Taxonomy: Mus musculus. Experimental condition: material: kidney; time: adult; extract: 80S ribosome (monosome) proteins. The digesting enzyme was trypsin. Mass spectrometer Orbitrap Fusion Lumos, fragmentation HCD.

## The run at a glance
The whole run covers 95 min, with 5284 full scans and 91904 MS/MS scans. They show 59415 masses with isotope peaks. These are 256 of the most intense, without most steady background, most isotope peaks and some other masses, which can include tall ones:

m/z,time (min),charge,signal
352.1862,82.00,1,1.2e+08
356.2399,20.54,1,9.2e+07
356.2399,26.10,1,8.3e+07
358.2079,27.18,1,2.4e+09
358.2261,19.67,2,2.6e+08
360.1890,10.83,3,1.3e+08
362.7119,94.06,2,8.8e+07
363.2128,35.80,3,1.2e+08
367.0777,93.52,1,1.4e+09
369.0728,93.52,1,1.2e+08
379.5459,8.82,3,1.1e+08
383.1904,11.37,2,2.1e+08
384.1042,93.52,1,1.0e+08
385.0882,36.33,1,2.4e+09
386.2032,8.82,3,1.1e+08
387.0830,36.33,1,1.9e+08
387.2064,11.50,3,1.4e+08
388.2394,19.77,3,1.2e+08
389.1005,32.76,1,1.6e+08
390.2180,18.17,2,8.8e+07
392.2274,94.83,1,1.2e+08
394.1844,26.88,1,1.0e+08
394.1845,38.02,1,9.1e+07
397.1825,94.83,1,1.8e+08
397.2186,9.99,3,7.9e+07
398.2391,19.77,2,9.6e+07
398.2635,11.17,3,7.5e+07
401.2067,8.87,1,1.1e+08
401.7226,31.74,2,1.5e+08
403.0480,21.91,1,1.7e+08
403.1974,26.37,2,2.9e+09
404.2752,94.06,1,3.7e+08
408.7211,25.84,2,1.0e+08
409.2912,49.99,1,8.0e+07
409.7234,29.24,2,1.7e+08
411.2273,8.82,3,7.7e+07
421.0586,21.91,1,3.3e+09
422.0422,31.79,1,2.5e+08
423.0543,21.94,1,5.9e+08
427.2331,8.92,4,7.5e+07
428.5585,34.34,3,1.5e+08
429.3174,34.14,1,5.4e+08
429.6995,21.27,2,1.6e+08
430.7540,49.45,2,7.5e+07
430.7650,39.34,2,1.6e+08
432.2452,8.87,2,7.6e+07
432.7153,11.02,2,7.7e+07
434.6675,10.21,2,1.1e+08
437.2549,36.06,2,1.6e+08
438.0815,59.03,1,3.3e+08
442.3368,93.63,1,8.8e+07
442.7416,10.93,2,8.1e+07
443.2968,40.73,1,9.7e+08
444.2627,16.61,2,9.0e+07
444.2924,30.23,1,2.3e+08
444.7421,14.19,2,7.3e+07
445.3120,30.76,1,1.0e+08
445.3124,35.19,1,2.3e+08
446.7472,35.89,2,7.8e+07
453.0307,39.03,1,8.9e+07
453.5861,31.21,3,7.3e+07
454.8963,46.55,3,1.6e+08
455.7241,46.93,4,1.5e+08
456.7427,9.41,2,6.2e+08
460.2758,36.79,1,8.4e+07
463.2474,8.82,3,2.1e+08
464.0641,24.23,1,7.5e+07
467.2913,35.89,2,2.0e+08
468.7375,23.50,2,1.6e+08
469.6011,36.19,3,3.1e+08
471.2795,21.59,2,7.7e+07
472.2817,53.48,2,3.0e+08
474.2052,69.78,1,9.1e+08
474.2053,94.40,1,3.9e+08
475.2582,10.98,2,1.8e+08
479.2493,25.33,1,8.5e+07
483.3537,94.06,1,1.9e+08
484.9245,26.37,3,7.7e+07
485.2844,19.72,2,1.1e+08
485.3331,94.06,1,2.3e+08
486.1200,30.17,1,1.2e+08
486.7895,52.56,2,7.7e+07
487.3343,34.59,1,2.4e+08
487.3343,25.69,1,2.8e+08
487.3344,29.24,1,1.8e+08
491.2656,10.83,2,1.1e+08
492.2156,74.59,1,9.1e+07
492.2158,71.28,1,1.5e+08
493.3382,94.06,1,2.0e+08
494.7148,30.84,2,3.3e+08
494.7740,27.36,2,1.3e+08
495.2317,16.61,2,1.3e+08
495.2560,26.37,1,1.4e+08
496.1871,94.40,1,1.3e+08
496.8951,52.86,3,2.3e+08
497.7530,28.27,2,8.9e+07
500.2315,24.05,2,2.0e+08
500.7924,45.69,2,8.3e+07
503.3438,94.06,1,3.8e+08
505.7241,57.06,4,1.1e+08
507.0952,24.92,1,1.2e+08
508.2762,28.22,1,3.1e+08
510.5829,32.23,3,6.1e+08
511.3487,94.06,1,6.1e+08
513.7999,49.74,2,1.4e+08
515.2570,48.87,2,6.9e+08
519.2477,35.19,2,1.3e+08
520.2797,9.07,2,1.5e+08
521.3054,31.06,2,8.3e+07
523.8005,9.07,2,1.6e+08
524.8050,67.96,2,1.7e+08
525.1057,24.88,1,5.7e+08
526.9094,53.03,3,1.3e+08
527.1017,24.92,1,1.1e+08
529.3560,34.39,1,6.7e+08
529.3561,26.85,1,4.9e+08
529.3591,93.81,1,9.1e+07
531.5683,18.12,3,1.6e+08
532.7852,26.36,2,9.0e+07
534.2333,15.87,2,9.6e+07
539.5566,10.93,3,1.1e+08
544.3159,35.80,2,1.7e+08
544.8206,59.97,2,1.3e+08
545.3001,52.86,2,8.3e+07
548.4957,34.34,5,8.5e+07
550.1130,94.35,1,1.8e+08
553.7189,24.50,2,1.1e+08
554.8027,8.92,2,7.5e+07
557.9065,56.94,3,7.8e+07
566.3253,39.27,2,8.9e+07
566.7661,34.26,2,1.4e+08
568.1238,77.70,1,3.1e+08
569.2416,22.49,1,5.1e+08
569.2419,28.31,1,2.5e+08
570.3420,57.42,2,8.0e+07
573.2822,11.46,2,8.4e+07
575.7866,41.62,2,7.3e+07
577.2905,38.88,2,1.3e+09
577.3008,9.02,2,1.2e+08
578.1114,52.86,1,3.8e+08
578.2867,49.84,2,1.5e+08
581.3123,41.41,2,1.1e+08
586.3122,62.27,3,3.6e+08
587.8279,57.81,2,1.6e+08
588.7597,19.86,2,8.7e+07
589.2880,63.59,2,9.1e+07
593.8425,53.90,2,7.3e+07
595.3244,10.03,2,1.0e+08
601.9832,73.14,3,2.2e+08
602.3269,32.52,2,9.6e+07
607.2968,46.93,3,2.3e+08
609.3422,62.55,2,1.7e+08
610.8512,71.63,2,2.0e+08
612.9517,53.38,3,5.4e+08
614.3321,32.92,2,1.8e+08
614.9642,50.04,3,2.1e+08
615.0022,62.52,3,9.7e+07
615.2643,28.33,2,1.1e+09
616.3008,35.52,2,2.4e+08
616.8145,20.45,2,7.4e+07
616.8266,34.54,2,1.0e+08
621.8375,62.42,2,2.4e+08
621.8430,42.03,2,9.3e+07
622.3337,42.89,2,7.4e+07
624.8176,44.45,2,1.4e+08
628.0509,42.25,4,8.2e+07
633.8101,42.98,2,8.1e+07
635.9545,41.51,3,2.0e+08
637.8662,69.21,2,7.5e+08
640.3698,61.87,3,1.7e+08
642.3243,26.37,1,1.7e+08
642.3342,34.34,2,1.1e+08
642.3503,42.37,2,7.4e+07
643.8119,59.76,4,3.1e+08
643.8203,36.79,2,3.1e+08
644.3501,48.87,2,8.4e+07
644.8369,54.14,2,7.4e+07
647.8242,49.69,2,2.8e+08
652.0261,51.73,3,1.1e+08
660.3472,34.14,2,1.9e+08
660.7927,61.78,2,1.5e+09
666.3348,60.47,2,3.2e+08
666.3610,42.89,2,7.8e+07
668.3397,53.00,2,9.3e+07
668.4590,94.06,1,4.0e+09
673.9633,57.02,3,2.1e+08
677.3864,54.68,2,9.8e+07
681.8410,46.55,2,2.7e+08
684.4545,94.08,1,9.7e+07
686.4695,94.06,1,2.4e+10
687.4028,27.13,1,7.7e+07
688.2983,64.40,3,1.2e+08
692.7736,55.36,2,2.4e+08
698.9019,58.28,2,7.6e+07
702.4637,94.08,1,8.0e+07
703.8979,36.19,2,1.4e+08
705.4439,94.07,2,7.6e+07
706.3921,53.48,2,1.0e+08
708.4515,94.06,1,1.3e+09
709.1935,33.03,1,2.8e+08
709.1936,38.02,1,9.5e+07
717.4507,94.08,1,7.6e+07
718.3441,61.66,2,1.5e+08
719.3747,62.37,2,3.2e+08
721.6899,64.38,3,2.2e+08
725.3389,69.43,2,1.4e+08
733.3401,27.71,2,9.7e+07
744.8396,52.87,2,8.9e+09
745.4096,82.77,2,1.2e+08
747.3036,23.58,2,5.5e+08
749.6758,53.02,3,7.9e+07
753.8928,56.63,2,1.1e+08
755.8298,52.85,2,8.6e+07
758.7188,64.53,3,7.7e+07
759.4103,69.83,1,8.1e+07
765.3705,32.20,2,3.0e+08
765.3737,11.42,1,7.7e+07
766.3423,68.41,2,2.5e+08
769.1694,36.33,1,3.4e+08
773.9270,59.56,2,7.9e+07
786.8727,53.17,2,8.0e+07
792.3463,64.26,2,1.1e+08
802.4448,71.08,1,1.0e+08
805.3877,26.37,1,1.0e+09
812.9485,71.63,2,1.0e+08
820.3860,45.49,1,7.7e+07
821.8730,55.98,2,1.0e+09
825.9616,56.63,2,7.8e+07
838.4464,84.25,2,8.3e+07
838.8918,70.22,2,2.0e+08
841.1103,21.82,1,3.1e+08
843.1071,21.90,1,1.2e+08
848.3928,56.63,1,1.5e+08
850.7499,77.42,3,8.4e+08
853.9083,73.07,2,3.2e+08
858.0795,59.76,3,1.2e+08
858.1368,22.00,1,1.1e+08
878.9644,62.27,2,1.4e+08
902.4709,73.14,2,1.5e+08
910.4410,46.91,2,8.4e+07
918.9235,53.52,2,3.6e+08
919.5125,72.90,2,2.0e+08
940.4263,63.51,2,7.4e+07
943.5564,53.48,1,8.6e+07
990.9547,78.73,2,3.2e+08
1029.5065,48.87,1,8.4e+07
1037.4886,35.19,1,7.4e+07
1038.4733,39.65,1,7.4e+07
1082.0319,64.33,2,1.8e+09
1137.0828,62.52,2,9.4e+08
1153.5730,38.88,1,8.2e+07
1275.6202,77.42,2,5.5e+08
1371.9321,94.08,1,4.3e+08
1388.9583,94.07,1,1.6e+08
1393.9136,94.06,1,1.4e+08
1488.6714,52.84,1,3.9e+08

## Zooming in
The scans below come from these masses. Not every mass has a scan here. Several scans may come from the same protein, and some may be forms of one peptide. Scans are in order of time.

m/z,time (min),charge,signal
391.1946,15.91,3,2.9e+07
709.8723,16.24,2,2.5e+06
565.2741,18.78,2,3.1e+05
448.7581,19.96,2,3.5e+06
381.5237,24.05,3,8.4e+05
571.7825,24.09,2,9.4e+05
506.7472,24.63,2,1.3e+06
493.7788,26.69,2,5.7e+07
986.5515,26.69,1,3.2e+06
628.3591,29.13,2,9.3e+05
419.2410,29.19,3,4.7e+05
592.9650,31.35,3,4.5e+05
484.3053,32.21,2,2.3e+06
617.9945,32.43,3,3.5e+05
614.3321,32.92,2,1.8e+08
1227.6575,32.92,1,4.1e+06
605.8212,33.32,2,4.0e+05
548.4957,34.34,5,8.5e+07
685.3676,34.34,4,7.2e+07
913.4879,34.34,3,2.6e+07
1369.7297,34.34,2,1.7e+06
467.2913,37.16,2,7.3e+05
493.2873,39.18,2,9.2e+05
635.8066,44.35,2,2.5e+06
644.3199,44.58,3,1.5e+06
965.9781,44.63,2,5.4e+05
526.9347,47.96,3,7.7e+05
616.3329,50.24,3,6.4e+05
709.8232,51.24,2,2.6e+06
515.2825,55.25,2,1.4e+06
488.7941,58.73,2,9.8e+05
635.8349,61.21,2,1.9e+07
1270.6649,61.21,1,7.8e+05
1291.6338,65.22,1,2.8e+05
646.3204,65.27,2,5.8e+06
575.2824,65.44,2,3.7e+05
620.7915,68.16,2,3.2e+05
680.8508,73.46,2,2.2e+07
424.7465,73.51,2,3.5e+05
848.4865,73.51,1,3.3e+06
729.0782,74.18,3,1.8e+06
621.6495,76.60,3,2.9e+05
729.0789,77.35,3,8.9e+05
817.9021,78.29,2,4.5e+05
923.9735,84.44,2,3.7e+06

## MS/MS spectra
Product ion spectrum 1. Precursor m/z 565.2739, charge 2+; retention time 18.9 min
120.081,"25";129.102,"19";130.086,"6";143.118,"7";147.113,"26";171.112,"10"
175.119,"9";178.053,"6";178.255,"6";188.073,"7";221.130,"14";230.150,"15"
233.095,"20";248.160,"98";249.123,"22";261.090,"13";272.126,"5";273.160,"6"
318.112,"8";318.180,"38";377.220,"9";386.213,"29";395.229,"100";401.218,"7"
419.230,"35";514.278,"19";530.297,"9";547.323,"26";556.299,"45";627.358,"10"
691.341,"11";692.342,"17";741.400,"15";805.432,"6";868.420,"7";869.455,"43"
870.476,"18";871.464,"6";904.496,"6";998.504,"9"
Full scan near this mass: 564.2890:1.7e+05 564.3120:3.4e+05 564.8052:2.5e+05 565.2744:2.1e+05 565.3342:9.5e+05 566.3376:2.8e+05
Proposed peptide: MEGANIQPNR
Estimated confidence: almost certain
Also possible: none close
Source protein: Leucine-rich PPR motif-containing protein, mitochondrial (Lrpprc, Q6PB66)
Peak labels: y1 (175.119), a2 (233.095), b2 (261.090), b3 (318.112), y3 (386.213), y4 (514.278), y5 (627.358), y6 (741.400), y8 (869.455), y9 (998.504)

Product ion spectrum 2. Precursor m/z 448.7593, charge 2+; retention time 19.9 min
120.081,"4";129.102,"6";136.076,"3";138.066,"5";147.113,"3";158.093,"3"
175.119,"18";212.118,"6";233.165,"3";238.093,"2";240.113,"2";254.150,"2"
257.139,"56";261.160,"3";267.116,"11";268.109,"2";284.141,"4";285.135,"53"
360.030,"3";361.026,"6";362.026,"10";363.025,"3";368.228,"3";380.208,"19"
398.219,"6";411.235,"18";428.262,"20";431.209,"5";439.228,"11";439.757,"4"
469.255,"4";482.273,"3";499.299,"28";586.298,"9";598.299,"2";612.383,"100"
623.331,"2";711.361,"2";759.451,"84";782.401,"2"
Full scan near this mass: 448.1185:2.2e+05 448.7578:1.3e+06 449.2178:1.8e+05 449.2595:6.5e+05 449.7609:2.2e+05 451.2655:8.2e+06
Proposed peptide: HFLAPGVR
Estimated confidence: almost certain
Also possible: none close
Source protein: Acyl-coenzyme A thioesterase 1 (Acot1, O55137) (or a close relative)
Peak labels: immonium F (120.081), y1-NH3 (158.093), y1 (175.119), int FL-CO (233.165), int PGV (254.150), a2 (257.139), int FL (261.160), b2 (285.135), b3-H2O (380.208), b3 (398.219), y4-NH3 (411.235), y4 (428.262), precursor-H2O^2 (439.757), b4 (469.255), y5-NH3 (482.273), y5 (499.299), y6 (612.383), b6 (623.331), y7 (759.451)

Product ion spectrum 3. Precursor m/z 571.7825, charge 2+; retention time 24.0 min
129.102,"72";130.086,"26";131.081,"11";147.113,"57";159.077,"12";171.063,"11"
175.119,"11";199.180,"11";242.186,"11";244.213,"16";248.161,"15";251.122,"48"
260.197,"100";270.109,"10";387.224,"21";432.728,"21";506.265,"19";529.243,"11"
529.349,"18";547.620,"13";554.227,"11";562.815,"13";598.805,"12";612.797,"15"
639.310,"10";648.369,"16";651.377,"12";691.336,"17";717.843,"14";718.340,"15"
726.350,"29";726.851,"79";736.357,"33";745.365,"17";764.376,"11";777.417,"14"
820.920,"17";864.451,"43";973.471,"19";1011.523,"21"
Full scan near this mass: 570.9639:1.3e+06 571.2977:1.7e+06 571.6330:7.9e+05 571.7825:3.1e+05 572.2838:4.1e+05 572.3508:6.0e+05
Proposed peptide: MFKEEVMTK
Estimated confidence: almost certain
Also possible: none close
Source protein: Hydroxylysine kinase (Hykk, Q5U5V2)
Peak labels: y1-H2O (129.102), y1-NH3 (130.086), y1 (147.113), y2 (248.161), a2 (251.122), y7^2 (432.728), y8^2 (506.265), y6-H2O (718.340), y6 (736.357), b6 (764.376), y7 (864.451), y8 (1011.523)

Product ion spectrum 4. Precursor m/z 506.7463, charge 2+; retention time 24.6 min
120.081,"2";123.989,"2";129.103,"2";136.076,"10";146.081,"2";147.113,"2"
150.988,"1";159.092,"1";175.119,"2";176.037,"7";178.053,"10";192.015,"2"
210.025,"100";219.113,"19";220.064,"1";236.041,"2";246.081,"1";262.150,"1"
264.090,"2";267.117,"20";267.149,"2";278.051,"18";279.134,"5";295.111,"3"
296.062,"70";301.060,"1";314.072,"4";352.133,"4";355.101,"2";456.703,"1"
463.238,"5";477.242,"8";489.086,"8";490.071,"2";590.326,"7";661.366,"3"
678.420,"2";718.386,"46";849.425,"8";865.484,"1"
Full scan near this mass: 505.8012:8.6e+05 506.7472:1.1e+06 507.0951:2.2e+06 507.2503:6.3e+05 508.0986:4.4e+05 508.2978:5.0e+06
Proposed peptide: YMGALSQSR
Estimated confidence: almost certain
Also possible: none close
Source protein: Hydroxylysine kinase (Hykk, Q5U5V2)
Peak labels: immonium Y (136.076), y1 (175.119), y2 (262.150), a2 (267.117), b2 (295.111), b3 (352.133), y4 (477.242), y5 (590.326), y6 (661.366), y7 (718.386), y8 (849.425)

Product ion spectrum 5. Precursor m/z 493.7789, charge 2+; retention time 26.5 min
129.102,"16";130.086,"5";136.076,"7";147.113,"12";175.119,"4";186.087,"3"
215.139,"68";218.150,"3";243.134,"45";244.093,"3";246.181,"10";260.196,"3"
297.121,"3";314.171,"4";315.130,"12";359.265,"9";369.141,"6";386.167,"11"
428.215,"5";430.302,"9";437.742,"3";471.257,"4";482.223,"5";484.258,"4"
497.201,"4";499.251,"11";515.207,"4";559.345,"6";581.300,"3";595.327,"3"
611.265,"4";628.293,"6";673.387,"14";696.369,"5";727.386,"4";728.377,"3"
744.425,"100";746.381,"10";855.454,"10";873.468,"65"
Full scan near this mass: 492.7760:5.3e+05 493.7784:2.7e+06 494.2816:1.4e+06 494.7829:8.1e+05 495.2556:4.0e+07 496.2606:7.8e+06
Proposed peptide: IEANEALVK
Estimated confidence: almost certain
Also possible: none close
Source protein: ATP synthase F(1) complex subunit delta, mitochondrial (Atp5f1d, Q9D3D9)
Peak labels: y1-H2O (129.102), y1-NH3 (130.086), y1 (147.113), int AN (186.087), a2 (215.139), b2 (243.134), int NE (244.093), y2 (246.181), int EAN-H2O (297.121), b3 (314.171), int EAN (315.130), y3 (359.265), int ANEA (386.167), b4 (428.215), y4 (430.302), y5 (559.345), b6-NH3 (611.265), b6 (628.293), y6 (673.387), y7 (744.425), y8-H2O (855.454), y8 (873.468)

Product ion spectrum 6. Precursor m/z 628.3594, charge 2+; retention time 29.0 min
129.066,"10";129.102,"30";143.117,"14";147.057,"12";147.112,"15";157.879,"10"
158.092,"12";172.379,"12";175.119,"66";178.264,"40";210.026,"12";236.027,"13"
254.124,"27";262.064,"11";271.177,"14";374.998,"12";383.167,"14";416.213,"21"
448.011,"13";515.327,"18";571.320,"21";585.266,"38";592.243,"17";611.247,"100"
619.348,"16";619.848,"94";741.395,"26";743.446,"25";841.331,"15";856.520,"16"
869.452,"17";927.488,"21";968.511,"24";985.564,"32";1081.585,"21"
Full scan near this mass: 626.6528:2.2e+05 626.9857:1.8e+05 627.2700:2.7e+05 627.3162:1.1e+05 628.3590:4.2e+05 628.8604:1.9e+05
Proposed peptide: NREIVEQVIR
Estimated confidence: almost certain
Also possible: none close
Source protein: Hydroxylysine kinase (Hykk, Q5U5V2)
Peak labels: y1-NH3 (158.092), y1 (175.119), b2-NH3 (254.124), y2-NH3 (271.177), b3-NH3 (383.167), y4 (515.327), precursor-H2O^2 (619.348), precursor-NH3^2 (619.848), b6 (741.395), y6 (743.446), y7 (856.520), b7 (869.452), b8 (968.511), y8 (985.564), b9 (1081.585)

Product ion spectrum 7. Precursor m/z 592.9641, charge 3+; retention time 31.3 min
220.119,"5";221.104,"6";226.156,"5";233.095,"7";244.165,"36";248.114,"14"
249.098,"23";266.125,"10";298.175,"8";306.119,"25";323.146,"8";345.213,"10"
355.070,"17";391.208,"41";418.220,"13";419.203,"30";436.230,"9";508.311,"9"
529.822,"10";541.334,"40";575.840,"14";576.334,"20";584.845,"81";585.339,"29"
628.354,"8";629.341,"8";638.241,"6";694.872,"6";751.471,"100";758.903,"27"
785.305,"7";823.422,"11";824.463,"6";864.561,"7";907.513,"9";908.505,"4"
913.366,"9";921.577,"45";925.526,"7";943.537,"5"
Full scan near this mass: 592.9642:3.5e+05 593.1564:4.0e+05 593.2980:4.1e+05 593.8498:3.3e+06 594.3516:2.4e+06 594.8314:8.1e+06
Proposed peptide: MEGANIQPNRVTYQR
Estimated confidence: about even
Also possible: none close
Source protein: Leucine-rich PPR motif-containing protein, mitochondrial (Lrpprc, Q6PB66), if the peptide is right
Peak labels: a2 (233.095), y10-NH3^2 (629.341), y11^2 (694.872), y13^2 (758.903), y14^2 (823.422)
Probable co-eluting peptide: QHGIPIPVTPK (2+, m/z 593.85): y2 (244.165), b2 (266.125), b3 (323.146), y3 (345.213), b4 (436.230), y5 (541.334), y7 (751.471), y8 (864.561), y9 (921.577), b9 (943.537)

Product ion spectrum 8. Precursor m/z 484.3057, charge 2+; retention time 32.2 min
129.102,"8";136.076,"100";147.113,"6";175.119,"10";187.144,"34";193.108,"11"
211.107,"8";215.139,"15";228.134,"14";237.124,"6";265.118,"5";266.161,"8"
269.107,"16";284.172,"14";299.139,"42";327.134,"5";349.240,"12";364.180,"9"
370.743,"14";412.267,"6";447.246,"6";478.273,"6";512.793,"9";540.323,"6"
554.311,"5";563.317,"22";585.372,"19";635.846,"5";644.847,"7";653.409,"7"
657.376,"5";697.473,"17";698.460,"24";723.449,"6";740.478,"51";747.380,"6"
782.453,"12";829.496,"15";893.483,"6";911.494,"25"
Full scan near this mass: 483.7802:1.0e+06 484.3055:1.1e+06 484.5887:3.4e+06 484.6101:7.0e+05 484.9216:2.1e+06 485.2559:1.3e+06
Proposed peptide: unknown

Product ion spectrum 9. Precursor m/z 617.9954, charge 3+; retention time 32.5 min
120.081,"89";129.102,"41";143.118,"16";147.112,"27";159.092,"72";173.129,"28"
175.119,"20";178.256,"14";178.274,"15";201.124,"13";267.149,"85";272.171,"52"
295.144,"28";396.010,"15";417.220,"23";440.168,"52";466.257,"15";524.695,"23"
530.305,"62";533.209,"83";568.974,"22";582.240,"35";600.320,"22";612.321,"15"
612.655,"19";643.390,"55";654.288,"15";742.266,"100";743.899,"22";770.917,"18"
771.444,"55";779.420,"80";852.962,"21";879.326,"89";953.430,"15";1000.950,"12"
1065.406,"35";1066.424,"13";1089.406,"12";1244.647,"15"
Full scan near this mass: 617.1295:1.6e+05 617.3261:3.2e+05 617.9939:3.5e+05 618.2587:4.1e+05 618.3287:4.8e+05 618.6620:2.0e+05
Proposed peptide: FFANKETDKQILQNR
Estimated confidence: almost certain
Also possible: none close
Source protein: Unconventional myosin-VI (Myo6, Q64331)
Peak labels: immonium F (120.081), y1 (175.119), a2 (267.149), b2 (295.144), y3 (417.220), y4 (530.305), y14^3 (568.974), precursor-NH3^3 (612.321), precursor-NH3^3 iso1 (612.655), y5 (643.390), y12^2 (743.899), y13-NH3^2 (770.917), y6 (771.444), y13^2 (779.420), y14^2 (852.962), b8 (953.430), y10 (1244.647)

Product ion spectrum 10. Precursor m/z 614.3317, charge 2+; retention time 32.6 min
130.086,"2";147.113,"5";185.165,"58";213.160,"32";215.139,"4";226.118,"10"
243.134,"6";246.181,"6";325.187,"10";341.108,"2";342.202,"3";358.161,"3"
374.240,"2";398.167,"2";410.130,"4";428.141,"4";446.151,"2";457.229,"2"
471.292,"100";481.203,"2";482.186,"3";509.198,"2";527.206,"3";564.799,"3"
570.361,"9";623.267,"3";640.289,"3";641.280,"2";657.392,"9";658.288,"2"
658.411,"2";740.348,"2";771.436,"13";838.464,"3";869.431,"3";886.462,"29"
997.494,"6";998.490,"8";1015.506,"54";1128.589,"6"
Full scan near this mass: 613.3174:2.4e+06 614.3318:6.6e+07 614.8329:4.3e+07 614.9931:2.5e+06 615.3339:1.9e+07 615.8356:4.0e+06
Proposed peptide: VLEDNSVPQVK
Estimated confidence: almost certain
Also possible: none close
Source protein: Pyruvate dehydrogenase E1 component subunit beta, mitochondrial (Pdhb, Q9D051)
Peak labels: y1-NH3 (130.086), y1 (147.113), a2 (185.165), b2 (213.160), int LE-CO (215.139), int PQ (226.118), int LE (243.134), y2 (246.181), int VPQ (325.187), b3 (342.202), int LED (358.161), y3 (374.240), int EDNS (446.151), b4 (457.229), y4 (471.292), y10^2 (564.799), y5 (570.361), b6-H2O (640.289), b6-NH3 (641.280), y6 (657.392), b7-NH3 (740.348), y7 (771.436), y8-NH3 (869.431), y8 (886.462), y9-H2O (997.494), y9-H2O iso1 (998.490), y9 (1015.506), y10 (1128.589)

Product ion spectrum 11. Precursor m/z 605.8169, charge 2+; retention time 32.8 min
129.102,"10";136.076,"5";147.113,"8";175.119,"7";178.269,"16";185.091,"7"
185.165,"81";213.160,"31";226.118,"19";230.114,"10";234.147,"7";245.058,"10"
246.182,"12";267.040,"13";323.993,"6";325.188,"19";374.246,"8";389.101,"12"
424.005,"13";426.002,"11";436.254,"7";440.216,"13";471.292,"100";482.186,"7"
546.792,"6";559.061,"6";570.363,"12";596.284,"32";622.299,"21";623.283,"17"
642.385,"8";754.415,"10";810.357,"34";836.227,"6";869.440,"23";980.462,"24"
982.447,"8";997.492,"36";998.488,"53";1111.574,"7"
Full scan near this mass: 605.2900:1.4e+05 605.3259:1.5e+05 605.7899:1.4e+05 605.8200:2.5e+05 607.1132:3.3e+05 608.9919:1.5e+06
Compared with scan 10, the neutral mass is about 17.03 Da lighter. Shared peaks include that scan's b2, y1, y2, y3, y4 and y5. Shifted by that mass: scan 10's y7 to 754.415, y8 to 869.440, y9 to 998.488, y10 to 1111.574.
Proposed peptide: VLEDN(-17.03)SVPQVK
Estimated confidence: more likely than not
Also possible: none close
Source protein: Pyruvate dehydrogenase E1 component subunit beta, mitochondrial (Pdhb, Q9D051), if the peptide is right
Peak labels: y1-H2O (129.102), y1 (147.113), a2 (185.165), b2 (213.160), int PQ (226.118), y2 (246.182), int VPQ (325.188), y3 (374.246), y4 (471.292), y5 (570.363), y7 (754.415), y8 (869.440), y9-H2O (980.462), y9 (998.488), y10 (1111.574)

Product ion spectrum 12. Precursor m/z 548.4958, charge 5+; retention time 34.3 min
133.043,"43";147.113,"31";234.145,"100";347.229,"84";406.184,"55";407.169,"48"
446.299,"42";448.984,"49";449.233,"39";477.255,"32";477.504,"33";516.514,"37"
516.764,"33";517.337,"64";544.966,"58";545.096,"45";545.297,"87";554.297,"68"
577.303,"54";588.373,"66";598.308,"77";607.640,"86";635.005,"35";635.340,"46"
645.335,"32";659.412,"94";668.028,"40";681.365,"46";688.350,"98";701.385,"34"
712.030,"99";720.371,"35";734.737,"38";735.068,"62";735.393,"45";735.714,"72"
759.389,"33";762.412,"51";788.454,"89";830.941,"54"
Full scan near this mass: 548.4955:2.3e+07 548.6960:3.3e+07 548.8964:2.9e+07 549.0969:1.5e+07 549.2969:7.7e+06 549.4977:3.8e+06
Proposed peptide: QGTHITVVAHSRPVGHC(+57.02)LEAAAVLSK
Estimated confidence: highly likely
Also possible: none close
Source protein: Pyruvate dehydrogenase E1 component subunit beta, mitochondrial (Pdhb, Q9D051)
Peak labels: immonium C(cam) (133.043), y1 (147.113), y2 (234.145), y3 (347.229), b4-H2O (406.184), b4-NH3 (407.169), y4 (446.299), y5 (517.337), precursor-NH3^5 (545.096), precursor-NH3^5 iso1 (545.297), y6 (588.373), y18^3 (635.005), b12-H2O^2 (635.340), y7 (659.412), y19^3 (668.028), b7-NH3 (720.371), y21^3 (734.737), y21^3 iso1 (735.068), b15-NH3^2 (762.412), y8 (788.454), b16-NH3^2 (830.941)

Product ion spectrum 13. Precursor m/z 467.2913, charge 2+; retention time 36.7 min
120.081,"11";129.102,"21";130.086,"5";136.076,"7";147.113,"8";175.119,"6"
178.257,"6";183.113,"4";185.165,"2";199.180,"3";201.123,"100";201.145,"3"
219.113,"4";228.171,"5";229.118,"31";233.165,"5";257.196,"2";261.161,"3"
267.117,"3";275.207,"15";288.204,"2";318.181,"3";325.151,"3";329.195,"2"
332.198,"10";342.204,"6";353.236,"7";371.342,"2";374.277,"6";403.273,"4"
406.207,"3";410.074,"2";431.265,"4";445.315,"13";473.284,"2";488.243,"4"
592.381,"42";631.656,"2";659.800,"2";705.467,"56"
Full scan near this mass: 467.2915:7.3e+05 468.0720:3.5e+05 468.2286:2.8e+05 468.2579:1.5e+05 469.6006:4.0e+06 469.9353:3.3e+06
Proposed peptide: DIIFAVKK
Estimated confidence: almost certain
Also possible: none close
Source protein: Pyruvate dehydrogenase E1 component subunit beta, mitochondrial (Pdhb, Q9D051)
Peak labels: immonium F (120.081), y1-H2O (129.102), y1-NH3 (130.086), y1 (147.113), a2 (201.123), int FA (219.113), int VK (228.171), b2 (229.118), int IF-CO (233.165), y2-H2O (257.196), int IF (261.161), y2 (275.207), int FAV (318.181), int IFA (332.198), b3 (342.204), y6^2 (353.236), y3 (374.277), int IFAV (431.265), y4 (445.315), y5 (592.381), y6 (705.467)

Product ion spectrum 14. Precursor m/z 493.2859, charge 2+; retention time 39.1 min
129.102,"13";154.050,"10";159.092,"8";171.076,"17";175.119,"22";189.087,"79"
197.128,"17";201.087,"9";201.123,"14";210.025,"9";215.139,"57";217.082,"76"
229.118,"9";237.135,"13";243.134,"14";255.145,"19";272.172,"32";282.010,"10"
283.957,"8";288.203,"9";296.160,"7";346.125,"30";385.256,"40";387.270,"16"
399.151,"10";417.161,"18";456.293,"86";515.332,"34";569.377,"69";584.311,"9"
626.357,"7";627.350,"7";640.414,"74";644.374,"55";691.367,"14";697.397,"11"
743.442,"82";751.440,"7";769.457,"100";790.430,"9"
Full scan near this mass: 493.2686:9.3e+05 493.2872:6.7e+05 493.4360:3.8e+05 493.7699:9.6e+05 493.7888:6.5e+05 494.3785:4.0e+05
Compared with scan 6, the neutral mass is about 270.15 Da lighter. Shared peaks include scan 6's y1, y4 and y6.
Proposed peptide: EIVEQVIR
Estimated confidence: almost certain
Also possible: none close
Source protein: Hydroxylysine kinase (Hykk, Q5U5V2)
Peak labels: y1 (175.119), a2 (215.139), b2 (243.134), y2 (288.203), y3 (387.270), y4 (515.332), y5-H2O (626.357), y5-NH3 (627.350), y5 (644.374), y6 (743.442)
Probable co-eluting peptide: SEEALALPR (2+, m/z 493.27): b2 (217.082), y2 (272.172), b3 (346.125), y3 (385.256), b4 (417.161), y4 (456.293), y5 (569.377), y6 (640.414), y7 (769.457)

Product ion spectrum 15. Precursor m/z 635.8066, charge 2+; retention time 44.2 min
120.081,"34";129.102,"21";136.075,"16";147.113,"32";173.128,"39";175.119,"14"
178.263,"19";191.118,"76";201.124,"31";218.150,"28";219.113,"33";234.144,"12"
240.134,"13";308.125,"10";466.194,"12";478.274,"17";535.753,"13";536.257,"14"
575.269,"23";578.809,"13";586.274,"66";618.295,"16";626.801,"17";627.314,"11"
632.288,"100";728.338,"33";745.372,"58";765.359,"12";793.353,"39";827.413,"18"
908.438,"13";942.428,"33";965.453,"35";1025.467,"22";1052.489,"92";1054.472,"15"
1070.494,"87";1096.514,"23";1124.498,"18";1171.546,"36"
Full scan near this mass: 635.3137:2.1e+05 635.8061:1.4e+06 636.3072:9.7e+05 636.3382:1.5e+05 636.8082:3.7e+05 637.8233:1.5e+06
Proposed peptide: VTGADVPMPYAK with a sodium ion in place of a proton (+21.982 Da) (unlocalised)
Estimated confidence: highly likely
Also possible: none close
Source protein: Pyruvate dehydrogenase E1 component subunit beta, mitochondrial (Pdhb, Q9D051)
Peak labels: y1-H2O (129.102), immonium Y (136.075), y1 (147.113), a2 (173.128), b2 (201.124), y2 (218.150), b3-H2O (240.134), b5 (466.194), y10^2 (535.753), y10^2 iso1 (536.257), y11^2 (586.274), precursor-H2O^2 (626.801), a8 (765.359), b8 (793.353), y8 (942.428), y10-H2O (1052.489), y10 (1070.494), a11 (1096.514), b11 (1124.498), y11 (1171.546)
Probable co-eluting peptide: AFSGYLGPDESK (2+, m/z 635.80): b2 (219.113), y2 (234.144), y5 (575.269), y6 (632.288), y7 (745.372), y8 (908.438), y9 (965.453)

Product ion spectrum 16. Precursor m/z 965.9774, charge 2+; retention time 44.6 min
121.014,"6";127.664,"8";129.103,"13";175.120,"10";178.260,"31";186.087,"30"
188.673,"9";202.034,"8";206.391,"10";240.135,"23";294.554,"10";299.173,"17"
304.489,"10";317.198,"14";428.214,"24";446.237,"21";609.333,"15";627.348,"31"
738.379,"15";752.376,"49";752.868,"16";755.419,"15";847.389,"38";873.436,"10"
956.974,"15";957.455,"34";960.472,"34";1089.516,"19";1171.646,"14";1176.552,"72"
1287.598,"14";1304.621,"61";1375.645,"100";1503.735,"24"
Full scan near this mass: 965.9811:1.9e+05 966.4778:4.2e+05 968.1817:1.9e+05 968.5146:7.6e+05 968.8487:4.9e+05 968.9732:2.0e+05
Proposed peptide: ANLEKAQSELSGAADEAAR
Estimated confidence: almost certain
Also possible: none close
Source protein: ATP synthase F(1) complex subunit delta, mitochondrial (Atp5f1d, Q9D3D9)
Peak labels: y1 (175.120), b2 (186.087), b3 (299.173), y3 (317.198), b4 (428.214), y4 (446.237), b6-H2O (609.333), b6 (627.348), b7-NH3 (738.379), y15^2 (752.376), b7 (755.419), y9 (847.389), y17^2 (873.436), precursor-H2O^2 (956.974), precursor-NH3^2 (957.455), y10 (960.472), y11 (1089.516), y12 (1176.552), y13-NH3 (1287.598), y13 (1304.621), y14 (1375.645), y15 (1503.735)

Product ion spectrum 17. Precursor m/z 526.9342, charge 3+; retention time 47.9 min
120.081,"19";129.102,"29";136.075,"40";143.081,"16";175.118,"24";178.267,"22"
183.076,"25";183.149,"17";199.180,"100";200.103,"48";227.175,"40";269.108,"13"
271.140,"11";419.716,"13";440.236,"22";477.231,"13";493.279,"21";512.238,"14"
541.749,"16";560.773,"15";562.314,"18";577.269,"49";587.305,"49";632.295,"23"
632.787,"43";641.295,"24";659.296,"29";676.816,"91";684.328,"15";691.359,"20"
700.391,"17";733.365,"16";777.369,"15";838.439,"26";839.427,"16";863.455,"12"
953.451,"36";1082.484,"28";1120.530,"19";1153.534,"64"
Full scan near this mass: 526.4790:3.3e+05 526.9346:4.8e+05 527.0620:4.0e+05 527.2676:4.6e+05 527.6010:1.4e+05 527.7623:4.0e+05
Proposed peptide: LLAQAEDFEQMKR
Estimated confidence: almost certain
Also possible: none close
Source protein: V-type proton ATPase subunit d 2 (Atp6v0d2, Q80SY3)
Peak labels: immonium F (120.081), y1 (175.118), a2 (199.180), int AQ (200.103), b2 (227.175), int AQA (271.140), y6^2 (419.716), y7^2 (477.231), y8^2 (541.749), y4 (562.314), y9^2 (577.269), y10-H2O^2 (632.295), y10-NH3^2 (632.787), y10^2 (641.295), y11^2 (676.816), y5 (691.359), y12^2 (733.365), y6 (838.439), y7 (953.451), y8 (1082.484), y9 (1153.534)
Probable co-eluting peptide: AAPIHEQTLYKEEPC(+57.02)YIFHQR (5+, m/z 526.86): b2 (143.081), y3 (440.236), y4 (587.305), y5 (700.391), y6 (863.455), y8 (1120.530)

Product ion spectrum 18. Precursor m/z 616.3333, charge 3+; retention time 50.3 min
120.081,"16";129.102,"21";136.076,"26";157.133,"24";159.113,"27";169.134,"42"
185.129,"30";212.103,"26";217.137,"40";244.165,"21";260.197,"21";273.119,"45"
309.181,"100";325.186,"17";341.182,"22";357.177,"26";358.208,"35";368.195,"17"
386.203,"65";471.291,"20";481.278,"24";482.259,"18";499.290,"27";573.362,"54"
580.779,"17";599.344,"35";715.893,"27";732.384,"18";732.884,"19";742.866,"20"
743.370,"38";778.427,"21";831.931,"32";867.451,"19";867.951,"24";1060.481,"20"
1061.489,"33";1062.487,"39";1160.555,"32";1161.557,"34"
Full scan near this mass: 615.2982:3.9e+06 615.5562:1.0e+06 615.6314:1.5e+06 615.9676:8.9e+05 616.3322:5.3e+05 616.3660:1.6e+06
Proposed peptide: LAAQLDKALEEFHHPK
Estimated confidence: highly likely
Also possible: none close
Source protein: Hydroxylysine kinase (Hykk, Q5U5V2)
Peak labels: immonium F (120.081), y1-H2O (129.102), a2 (157.133), b2 (185.129), y2 (244.165), y12^2 (732.384), y12^2 iso1 (732.884), y14^2 (831.931), y15^2 (867.451), y15^2 iso1 (867.951)

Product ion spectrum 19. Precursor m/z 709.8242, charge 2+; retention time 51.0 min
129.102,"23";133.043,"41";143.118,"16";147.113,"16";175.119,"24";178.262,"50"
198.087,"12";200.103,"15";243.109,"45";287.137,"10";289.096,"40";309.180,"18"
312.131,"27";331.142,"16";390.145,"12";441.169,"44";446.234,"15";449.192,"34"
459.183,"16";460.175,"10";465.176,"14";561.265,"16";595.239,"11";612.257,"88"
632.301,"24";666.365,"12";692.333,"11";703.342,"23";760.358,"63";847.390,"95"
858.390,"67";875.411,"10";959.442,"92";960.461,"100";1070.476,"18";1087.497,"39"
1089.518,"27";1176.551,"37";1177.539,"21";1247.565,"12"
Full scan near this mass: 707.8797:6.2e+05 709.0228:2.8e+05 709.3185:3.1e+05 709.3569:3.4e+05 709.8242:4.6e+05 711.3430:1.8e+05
Against scan 16, this peptide measures about 512.31 Da lighter. Recurring here: scan 16's y1, y4, y9, y11 and y12. Shifted by that mass: scan 16's b7 to 243.109 (b2 here).
Proposed peptide: (+43.01)-AQSELSGAADEAAR
Estimated confidence: more likely than not
Also possible: none close
Source protein: ATP synthase F(1) complex subunit delta, mitochondrial (Atp5f1d, Q9D3D9), if the peptide is right
Peak labels: y1 (175.119), int GAA (200.103), b2 (243.109), int SGAA (287.137), b3-H2O (312.131), b4-H2O (441.169), y4 (446.234), b4 (459.183), y5 (561.265), y6 (632.301), y7 (703.342), y8 (760.358), y9 (847.390), b9 (858.390), y11 (1089.518), y12 (1176.551)

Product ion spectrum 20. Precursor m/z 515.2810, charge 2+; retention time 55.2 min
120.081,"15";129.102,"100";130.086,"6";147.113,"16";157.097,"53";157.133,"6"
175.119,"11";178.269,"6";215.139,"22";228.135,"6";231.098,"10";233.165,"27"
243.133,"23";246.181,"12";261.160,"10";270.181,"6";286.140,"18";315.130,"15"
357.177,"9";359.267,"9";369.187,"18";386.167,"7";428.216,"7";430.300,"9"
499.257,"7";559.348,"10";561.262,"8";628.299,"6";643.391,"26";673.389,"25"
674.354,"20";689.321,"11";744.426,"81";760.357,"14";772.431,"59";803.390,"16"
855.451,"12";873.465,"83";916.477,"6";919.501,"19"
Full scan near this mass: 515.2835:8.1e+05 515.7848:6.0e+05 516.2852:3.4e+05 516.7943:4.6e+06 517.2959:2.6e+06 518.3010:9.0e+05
Relative to scan 5, the neutral mass is about 43.00 Da heavier. Recurring here: scan 5's y1, y2, y3, y4, y5, y6, y7 and y8. Moved by the same mass: that scan's b2 to 286.140, b3 to 357.177.
Proposed peptide: (+43.01)-IEANEALVK
Estimated confidence: highly likely
Also possible: none close
Source protein: ATP synthase F(1) complex subunit delta, mitochondrial (Atp5f1d, Q9D3D9)
Peak labels: a1 (129.102), y1-NH3 (130.086), y1 (147.113), b1 (157.097), y2 (246.181), b2 (286.140), int EAN (315.130), b3 (357.177), y3 (359.267), int ANEA (386.167), int NEAL (428.216), y4 (430.300), y5 (559.348), y6 (673.389), y7 (744.426), y8-H2O (855.451), y8 (873.465)

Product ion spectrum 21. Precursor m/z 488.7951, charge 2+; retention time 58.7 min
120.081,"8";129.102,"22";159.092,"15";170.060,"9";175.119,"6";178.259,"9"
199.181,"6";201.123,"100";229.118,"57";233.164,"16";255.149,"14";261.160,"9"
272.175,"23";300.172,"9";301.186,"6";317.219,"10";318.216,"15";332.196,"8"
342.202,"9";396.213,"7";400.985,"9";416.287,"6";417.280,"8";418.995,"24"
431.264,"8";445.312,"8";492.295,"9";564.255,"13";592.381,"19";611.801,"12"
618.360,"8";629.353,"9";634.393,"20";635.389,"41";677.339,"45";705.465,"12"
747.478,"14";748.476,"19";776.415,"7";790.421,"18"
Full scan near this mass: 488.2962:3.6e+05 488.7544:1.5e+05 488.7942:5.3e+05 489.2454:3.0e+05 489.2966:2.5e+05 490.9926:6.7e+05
Compared with scan 13, this peptide measures about 43.01 Da heavier. Shared peaks include scan 13's b2 and b3. Moved by the same mass: scan 13's y2 to 318.216, y3 to 417.280, y5 to 635.389, y6 to 748.476.
Proposed peptide: DIIFAVK(+43.01)K
Estimated confidence: highly likely
Also possible: none close
Source protein: Pyruvate dehydrogenase E1 component subunit beta, mitochondrial (Pdhb, Q9D051)
Peak labels: immonium F (120.081), y1-H2O (129.102), a2 (201.123), b2 (229.118), int IF-CO (233.164), int IF (261.160), y2-NH3 (301.186), y2 (318.216), int IFA (332.196), b3 (342.202), y3 (417.280), int IFAV (431.264), y5-NH3 (618.360), y5 (635.389), y6 (748.476)

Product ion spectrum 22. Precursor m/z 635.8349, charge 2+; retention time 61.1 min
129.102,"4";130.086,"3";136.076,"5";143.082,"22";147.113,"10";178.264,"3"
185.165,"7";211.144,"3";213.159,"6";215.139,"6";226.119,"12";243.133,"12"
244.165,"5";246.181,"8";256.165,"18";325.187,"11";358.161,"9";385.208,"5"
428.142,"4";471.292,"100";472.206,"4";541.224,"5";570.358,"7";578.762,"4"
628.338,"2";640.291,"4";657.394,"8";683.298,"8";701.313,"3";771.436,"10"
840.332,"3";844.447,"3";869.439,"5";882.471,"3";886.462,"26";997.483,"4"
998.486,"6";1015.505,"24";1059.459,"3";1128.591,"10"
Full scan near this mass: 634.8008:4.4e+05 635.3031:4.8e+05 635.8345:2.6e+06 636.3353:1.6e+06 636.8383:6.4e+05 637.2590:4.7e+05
Relative to scan 10, this peptide measures about 43.01 Da heavier. The peaks in common include that scan's y2, y4, y5, y6, y7, y8, y9 and y10. Shifted by that mass: that scan's b2 to 256.165, b3 to 385.208.
Proposed peptide: (+43.01)-VLEDNSVPQVK
Estimated confidence: highly likely
Also possible: none close
Source protein: Pyruvate dehydrogenase E1 component subunit beta, mitochondrial (Pdhb, Q9D051)
Peak labels: y1-H2O (129.102), y1-NH3 (130.086), b1 (143.082), y1 (147.113), int LE-CO (215.139), int PQ (226.119), int LE (243.133), y2 (246.181), b2 (256.165), int VPQ (325.187), int LED (358.161), b3 (385.208), y4 (471.292), int LEDN (472.206), y5 (570.358), y6 (657.394), b6-H2O (683.298), b6 (701.313), y7 (771.436), y8-NH3 (869.439), y8 (886.462), y9-NH3 (998.486), y9 (1015.505), y10 (1128.591)

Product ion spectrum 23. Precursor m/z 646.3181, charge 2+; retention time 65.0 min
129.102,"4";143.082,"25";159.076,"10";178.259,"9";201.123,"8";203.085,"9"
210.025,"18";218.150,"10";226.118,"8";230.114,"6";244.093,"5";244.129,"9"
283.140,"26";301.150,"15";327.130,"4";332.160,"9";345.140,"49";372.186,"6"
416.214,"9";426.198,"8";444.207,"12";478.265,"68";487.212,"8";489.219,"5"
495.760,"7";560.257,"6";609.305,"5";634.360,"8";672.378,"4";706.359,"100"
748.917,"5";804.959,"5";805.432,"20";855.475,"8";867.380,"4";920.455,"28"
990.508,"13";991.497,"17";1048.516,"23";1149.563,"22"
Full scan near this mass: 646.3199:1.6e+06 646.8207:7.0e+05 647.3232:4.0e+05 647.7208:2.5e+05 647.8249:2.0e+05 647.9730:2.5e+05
Proposed peptide: (+43.01)-VTGADVPMPYAK
Estimated confidence: highly likely
Also possible: none close
Source protein: Pyruvate dehydrogenase E1 component subunit beta, mitochondrial (Pdhb, Q9D051)
Peak labels: y1-H2O (129.102), b1 (143.082), int TG (159.076), y2-NH3 (201.123), y2 (218.150), b2-H2O (226.118), int TGA (230.114), int GAD (244.093), b2 (244.129), b3-H2O (283.140), b3 (301.150), int PYA (332.160), int TGAD (345.140), b4 (372.186), y4 (478.265), b5 (487.212), int PMPY (489.219), int PMPYA (560.257), y5 (609.305), y6 (706.359), y7 (805.432), y8 (920.455), y9 (991.497), y10 (1048.516), y11 (1149.563)

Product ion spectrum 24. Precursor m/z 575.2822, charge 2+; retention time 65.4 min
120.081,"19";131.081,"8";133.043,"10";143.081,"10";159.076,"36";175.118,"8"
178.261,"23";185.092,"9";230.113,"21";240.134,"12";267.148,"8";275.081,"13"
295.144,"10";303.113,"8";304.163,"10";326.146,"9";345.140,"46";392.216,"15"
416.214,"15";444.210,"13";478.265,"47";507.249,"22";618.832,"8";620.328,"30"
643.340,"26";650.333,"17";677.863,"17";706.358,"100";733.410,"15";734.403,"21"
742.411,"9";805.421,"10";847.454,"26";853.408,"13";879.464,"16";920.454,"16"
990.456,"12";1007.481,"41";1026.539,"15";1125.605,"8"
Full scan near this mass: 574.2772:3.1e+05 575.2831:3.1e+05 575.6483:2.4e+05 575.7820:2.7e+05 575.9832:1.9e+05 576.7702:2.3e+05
Compared with scan 23, this peptide measures about 142.07 Da lighter. Recurring here: that scan's y4, y6, y7 and y8. Moved by the same mass: scan 23's b3 to 159.076 (b2 here), b4 to 230.113 (b3 here), b5 to 345.140 (b4 here).
Proposed peptide: TGADVPMPYAK
Estimated confidence: almost certain
Also possible: none close
Source protein: Pyruvate dehydrogenase E1 component subunit beta, mitochondrial (Pdhb, Q9D051)
Peak labels: a2 (131.081), b2 (159.076), b3 (230.113), b4 (345.140), a5 (416.214), b5 (444.210), y4 (478.265), y6 (706.358), y7 (805.421), y8 (920.454)

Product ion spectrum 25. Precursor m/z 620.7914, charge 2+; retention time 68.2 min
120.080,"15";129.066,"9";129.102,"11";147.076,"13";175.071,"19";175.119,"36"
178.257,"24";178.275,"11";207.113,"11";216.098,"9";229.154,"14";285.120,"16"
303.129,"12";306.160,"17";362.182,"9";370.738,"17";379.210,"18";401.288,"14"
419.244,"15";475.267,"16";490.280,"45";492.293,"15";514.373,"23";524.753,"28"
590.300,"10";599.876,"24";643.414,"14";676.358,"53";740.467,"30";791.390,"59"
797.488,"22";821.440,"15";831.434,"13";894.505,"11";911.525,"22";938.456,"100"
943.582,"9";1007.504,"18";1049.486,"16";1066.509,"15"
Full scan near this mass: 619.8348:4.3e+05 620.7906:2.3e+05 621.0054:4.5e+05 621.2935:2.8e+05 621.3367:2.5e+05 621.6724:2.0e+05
Proposed peptide: SSQFDWALMR
Estimated confidence: almost certain
Also possible: none close
Source protein: Leucine-rich PPR motif-containing protein, mitochondrial (Lrpprc, Q6PB66)
Peak labels: immonium F (120.080), a2 (147.076), b2 (175.071), y1 (175.119), int SQ (216.098), b3-H2O (285.120), b3 (303.129), y2 (306.160), y3 (419.244), y4 (490.280), y8-H2O^2 (524.753), y5 (676.358), y6 (791.390), y7 (938.456), y8-NH3 (1049.486), y8 (1066.509)

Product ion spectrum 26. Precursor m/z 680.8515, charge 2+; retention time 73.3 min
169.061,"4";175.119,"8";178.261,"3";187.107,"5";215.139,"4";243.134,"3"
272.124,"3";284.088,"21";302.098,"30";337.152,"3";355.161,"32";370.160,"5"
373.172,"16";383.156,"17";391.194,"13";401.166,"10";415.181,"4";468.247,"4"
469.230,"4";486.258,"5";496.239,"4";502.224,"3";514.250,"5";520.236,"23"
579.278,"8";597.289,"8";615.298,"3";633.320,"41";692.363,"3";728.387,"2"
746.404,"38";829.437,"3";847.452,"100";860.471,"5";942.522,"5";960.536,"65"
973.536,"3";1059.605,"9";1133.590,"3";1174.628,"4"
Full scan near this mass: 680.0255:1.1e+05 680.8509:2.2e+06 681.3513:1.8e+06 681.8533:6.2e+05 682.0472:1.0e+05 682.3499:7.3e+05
Proposed peptide: EGDVLTLLESER
Estimated confidence: almost certain
Also possible: none close
Source protein: Small ribosomal subunit protein eS28 (Rps28, P62858)
Peak labels: b2-H2O (169.061), y1 (175.119), int LT (215.139), int LE (243.134), int GDV (272.124), b3-H2O (284.088), b3 (302.098), a4 (373.172), b4-H2O (383.156), y3 (391.194), b4 (401.166), a5 (486.258), b5-H2O (496.239), y4-H2O (502.224), b5 (514.250), y4 (520.236), b6-H2O (597.289), b6 (615.298), y5 (633.320), b7 (728.387), y6 (746.404), y7-H2O (829.437), y7 (847.452), y8-H2O (942.522), y8 (960.536), y9 (1059.605), y10 (1174.628)

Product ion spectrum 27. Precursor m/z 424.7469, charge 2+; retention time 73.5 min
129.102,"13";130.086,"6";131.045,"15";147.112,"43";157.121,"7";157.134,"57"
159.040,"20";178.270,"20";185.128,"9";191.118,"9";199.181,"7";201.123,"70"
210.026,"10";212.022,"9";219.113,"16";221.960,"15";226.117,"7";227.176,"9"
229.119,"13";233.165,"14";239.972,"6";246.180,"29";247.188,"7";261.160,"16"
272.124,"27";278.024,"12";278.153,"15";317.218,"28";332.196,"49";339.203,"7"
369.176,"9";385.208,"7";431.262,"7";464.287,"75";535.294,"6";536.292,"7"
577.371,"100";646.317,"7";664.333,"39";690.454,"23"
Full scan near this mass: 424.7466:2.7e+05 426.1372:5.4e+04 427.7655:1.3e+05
Proposed peptide: (+43.01)-DIIFAVK
Estimated confidence: highly likely
Also possible: none close
Source protein: Pyruvate dehydrogenase E1 component subunit beta, mitochondrial (Pdhb, Q9D051)
Peak labels: y1-H2O (129.102), y1-NH3 (130.086), a1 (131.045), y1 (147.112), b1 (159.040), int FA-CO (191.118), int II-CO (199.181), int FA (219.113), int II (227.176), int IF-CO (233.165), y2 (246.180), int IF (261.160), b2 (272.124), y3 (317.218), int IFA (332.196), b3 (385.208), int IFAV (431.262), y4 (464.287), y5 (577.371), y6 (690.454)

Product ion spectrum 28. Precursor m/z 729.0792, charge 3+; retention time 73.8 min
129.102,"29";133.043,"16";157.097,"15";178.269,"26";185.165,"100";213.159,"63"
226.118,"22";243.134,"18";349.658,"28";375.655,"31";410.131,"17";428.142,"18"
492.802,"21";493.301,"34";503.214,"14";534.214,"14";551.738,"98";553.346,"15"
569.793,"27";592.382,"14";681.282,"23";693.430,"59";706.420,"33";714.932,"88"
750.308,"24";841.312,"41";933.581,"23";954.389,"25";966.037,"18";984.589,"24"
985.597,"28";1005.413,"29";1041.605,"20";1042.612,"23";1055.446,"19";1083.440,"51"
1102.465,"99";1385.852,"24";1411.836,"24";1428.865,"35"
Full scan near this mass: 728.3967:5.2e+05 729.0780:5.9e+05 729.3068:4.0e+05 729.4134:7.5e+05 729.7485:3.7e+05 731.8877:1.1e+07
Proposed peptide: VLEDNSVPQVK(+43.01)DIIFAVKK
Estimated confidence: less likely
Also possible: none close
Source protein: Pyruvate dehydrogenase E1 component subunit beta, mitochondrial (Pdhb, Q9D051), if the peptide is right
Peak labels: y1-H2O (129.102), a2 (185.165), b2 (213.159), y5 (592.382), y12-NH3^2 (706.420), y12^2 (714.932), y8 (933.581), y12-NH3 (1411.836), y12 (1428.865)

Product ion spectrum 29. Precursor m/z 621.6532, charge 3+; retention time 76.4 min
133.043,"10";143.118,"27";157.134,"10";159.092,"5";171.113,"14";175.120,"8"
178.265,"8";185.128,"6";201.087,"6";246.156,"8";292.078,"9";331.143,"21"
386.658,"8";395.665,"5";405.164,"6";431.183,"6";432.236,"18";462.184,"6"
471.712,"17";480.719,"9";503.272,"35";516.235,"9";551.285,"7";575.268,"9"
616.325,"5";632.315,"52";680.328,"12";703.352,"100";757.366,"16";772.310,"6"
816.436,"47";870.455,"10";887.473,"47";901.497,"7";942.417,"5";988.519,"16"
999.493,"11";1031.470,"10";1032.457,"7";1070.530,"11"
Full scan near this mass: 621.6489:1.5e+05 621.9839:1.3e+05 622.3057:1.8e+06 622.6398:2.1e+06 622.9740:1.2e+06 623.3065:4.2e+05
Proposed peptide: (+43.01)-TIRPMDIEAIEASVM(+15.99)K
Estimated confidence: less likely
Also possible: none close
Source protein: Pyruvate dehydrogenase E1 component subunit beta, mitochondrial (Pdhb, Q9D051), if the peptide is right
Peak labels: y5 (551.285), y6-CH4SO (616.325), y6 (680.328), b6 (757.366), b7 (870.455), b8 (999.493), b9 (1070.530)

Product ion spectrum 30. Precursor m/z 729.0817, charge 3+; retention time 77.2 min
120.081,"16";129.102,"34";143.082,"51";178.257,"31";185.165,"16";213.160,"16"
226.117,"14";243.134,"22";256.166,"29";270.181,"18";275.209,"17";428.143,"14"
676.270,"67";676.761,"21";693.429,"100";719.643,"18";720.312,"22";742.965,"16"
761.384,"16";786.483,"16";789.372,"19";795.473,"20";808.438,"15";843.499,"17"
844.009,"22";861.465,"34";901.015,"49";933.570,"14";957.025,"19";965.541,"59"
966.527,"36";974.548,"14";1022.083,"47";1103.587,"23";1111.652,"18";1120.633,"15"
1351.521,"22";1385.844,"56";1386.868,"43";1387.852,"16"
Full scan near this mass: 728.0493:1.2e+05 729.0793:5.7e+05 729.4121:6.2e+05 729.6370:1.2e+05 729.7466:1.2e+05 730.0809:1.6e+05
Relative to scan 22, this peptide measures about 914.57 Da heavier. Recurring here: that scan's b1 and b2. Moved by the same mass: scan 22's y4 to 1385.844 (y12 here).
Proposed peptide: (+43.01)-VLEDNSVPQVKDIIFAVKK
Estimated confidence: more likely than not
Also possible: none close
Source protein: Pyruvate dehydrogenase E1 component subunit beta, mitochondrial (Pdhb, Q9D051), if the peptide is right
Peak labels: immonium F (120.081), y1-H2O (129.102), b1 (143.082), int PQ (226.117), int LE (243.134), b2 (256.166), y2 (275.209), y12^2 (693.429), y13^2 (742.965), y14^2 (786.483), y15^2 (843.499), y16^2 (901.015), y8 (933.570), y17-NH3^2 (957.025), y17^2 (965.541), y18^2 (1022.083), y12 (1385.844)

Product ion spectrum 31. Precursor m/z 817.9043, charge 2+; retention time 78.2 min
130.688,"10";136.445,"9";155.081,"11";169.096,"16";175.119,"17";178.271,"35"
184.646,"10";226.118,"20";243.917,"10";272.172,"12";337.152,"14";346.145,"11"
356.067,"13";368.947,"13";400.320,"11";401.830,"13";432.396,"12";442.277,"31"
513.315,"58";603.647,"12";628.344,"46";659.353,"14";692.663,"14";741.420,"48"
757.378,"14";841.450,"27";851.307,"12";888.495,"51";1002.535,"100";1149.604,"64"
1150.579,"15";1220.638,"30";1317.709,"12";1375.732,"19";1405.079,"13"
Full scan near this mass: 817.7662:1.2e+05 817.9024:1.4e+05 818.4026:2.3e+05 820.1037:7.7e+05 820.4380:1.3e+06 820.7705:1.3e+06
Proposed peptide: MEGPAFNFLDAPAVR
Estimated confidence: almost certain
Also possible: none close
Source protein: Pyruvate dehydrogenase E1 component subunit beta, mitochondrial (Pdhb, Q9D051)
Peak labels: int GP (155.081), int PA (169.096), y1 (175.119), int GPA (226.118), y4 (442.277), y5 (513.315), y6 (628.344), y12^2 (659.353), y7 (741.420), y8 (888.495), y9 (1002.535), y10 (1149.604), y11 (1220.638), y12 (1317.709)

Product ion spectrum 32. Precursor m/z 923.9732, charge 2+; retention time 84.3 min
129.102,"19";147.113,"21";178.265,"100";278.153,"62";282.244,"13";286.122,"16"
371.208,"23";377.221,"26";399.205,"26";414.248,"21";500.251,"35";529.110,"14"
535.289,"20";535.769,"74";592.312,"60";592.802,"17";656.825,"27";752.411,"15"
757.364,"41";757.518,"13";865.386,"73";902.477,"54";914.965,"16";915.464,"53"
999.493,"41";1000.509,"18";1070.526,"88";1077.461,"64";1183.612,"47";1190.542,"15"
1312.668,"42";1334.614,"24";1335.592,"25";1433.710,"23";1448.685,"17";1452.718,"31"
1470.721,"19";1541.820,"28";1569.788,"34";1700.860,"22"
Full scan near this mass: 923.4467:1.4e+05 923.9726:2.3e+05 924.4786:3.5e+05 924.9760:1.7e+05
Proposed peptide: (+43.01)-TIRPMDIEAIEASVMK
Estimated confidence: less likely
Also possible: none close
Source protein: Pyruvate dehydrogenase E1 component subunit beta, mitochondrial (Pdhb, Q9D051), if the peptide is right
Peak labels: y1-H2O (129.102), y1 (147.113), y2 (278.153), y3 (377.221), b3 (414.248), b8^2 (500.251), y5 (535.289), b9^2 (535.769), b10^2 (592.312), b11^2 (656.825), b6 (757.364), precursor-H2O^2 (914.965), precursor-NH3^2 (915.464), b8 (999.493), b9 (1070.526), b10 (1183.612), b11 (1312.668), y13 (1433.710), b13-H2O (1452.718), b13 (1470.721), b14 (1569.788)

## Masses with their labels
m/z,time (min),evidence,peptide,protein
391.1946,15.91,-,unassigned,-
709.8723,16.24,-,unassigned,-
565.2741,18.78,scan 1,MEGANIQPNR,Lrpprc
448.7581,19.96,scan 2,HFLAPGVR,Acot1 (or a close relative)
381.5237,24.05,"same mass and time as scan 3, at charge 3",MFKEEVMTK,Hykk
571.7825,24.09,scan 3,MFKEEVMTK,Hykk
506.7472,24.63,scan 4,YMGALSQSR,Hykk
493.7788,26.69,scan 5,IEANEALVK,Atp5f1d
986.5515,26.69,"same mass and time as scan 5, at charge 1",IEANEALVK,Atp5f1d
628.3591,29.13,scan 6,NREIVEQVIR,Hykk
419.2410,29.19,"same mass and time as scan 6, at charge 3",NREIVEQVIR,Hykk
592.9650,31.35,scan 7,MEGANIQPNRVTYQR (uncertain),"Lrpprc, if the peptide is right"
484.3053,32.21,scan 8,unassigned,-
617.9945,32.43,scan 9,FFANKETDKQILQNR,Myo6
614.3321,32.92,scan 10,VLEDNSVPQVK,Pdhb
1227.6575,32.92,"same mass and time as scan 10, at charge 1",VLEDNSVPQVK,Pdhb
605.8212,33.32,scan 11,VLEDN(-17.03)SVPQVK (uncertain),"Pdhb, if the peptide is right"
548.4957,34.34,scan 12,QGTHITVVAHSRPVGHC(+57.02)LEAAAVLSK,Pdhb
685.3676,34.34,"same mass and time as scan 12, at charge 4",QGTHITVVAHSRPVGHC(+57.02)LEAAAVLSK,Pdhb
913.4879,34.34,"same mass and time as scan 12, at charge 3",QGTHITVVAHSRPVGHC(+57.02)LEAAAVLSK,Pdhb
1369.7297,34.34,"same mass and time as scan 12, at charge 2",QGTHITVVAHSRPVGHC(+57.02)LEAAAVLSK,Pdhb
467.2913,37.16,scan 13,DIIFAVKK,Pdhb
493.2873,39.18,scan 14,EIVEQVIR,Hykk
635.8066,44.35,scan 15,"VTGADVPMPYAK and a sodium ion in place of a proton (+21.982 Da), position not fixed by the fragments",Pdhb
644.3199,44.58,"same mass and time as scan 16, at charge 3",ANLEKAQSELSGAADEAAR,Atp5f1d
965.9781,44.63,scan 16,ANLEKAQSELSGAADEAAR,Atp5f1d
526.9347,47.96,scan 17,LLAQAEDFEQMKR,Atp6v0d2
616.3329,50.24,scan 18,LAAQLDKALEEFHHPK,Hykk
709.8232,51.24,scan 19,(+43.01)-AQSELSGAADEAAR (uncertain),"Atp5f1d, if the peptide is right"
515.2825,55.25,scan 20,(+43.01)-IEANEALVK,Atp5f1d
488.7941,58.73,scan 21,DIIFAVK(+43.01)K,Pdhb
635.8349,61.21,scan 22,(+43.01)-VLEDNSVPQVK,Pdhb
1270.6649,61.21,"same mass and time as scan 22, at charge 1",(+43.01)-VLEDNSVPQVK,Pdhb
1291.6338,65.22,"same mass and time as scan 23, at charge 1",(+43.01)-VTGADVPMPYAK,Pdhb
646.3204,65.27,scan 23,(+43.01)-VTGADVPMPYAK,Pdhb
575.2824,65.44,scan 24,TGADVPMPYAK,Pdhb
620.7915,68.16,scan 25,SSQFDWALMR,Lrpprc
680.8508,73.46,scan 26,EGDVLTLLESER,Rps28
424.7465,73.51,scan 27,(+43.01)-DIIFAVK,Pdhb
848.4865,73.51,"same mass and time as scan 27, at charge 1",(+43.01)-DIIFAVK,Pdhb
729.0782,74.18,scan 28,VLEDNSVPQVK(+43.01)DIIFAVKK (only a guess),"Pdhb, if the peptide is right"
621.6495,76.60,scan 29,(+43.01)-TIRPMDIEAIEASVM(+15.99)K (only a guess),"Pdhb, if the peptide is right"
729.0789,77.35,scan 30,(+43.01)-VLEDNSVPQVKDIIFAVKK (uncertain),"Pdhb, if the peptide is right"
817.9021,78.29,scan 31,MEGPAFNFLDAPAVR,Pdhb
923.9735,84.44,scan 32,(+43.01)-TIRPMDIEAIEASVMK (only a guess),"Pdhb, if the peptide is right"

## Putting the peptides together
- Scans 1 and 25: 2 peptides of Leucine-rich PPR motif-containing protein, mitochondrial (Lrpprc, Q6PB66). These scans cover residues 79-88 and 187-196 of its 1392 residues. Scan 7 may belong here too.
- Scans 3, 4, 6, 14 and 18: 5 peptides of Hydroxylysine kinase (Hykk, Q5U5V2). These scans cover residues 153-168 and 190-217 of its 376 residues.
- Scans 5, 16 and 20: 2 peptides of ATP synthase F(1) complex subunit delta, mitochondrial (Atp5f1d, Q9D3D9). These scans cover residues 132-150 and 157-165 of its 168 residues. Scan 19 may belong here too.
- Scans 10, 12, 13, 15, 21, 22, 23, 24, 27 and 31: 7 peptides of Pyruvate dehydrogenase E1 component subunit beta, mitochondrial (Pdhb, Q9D051). These scans cover residues 233-258 and 310-355 of its 359 residues. Scans 11, 28, 29, 30 and 32 may belong here too.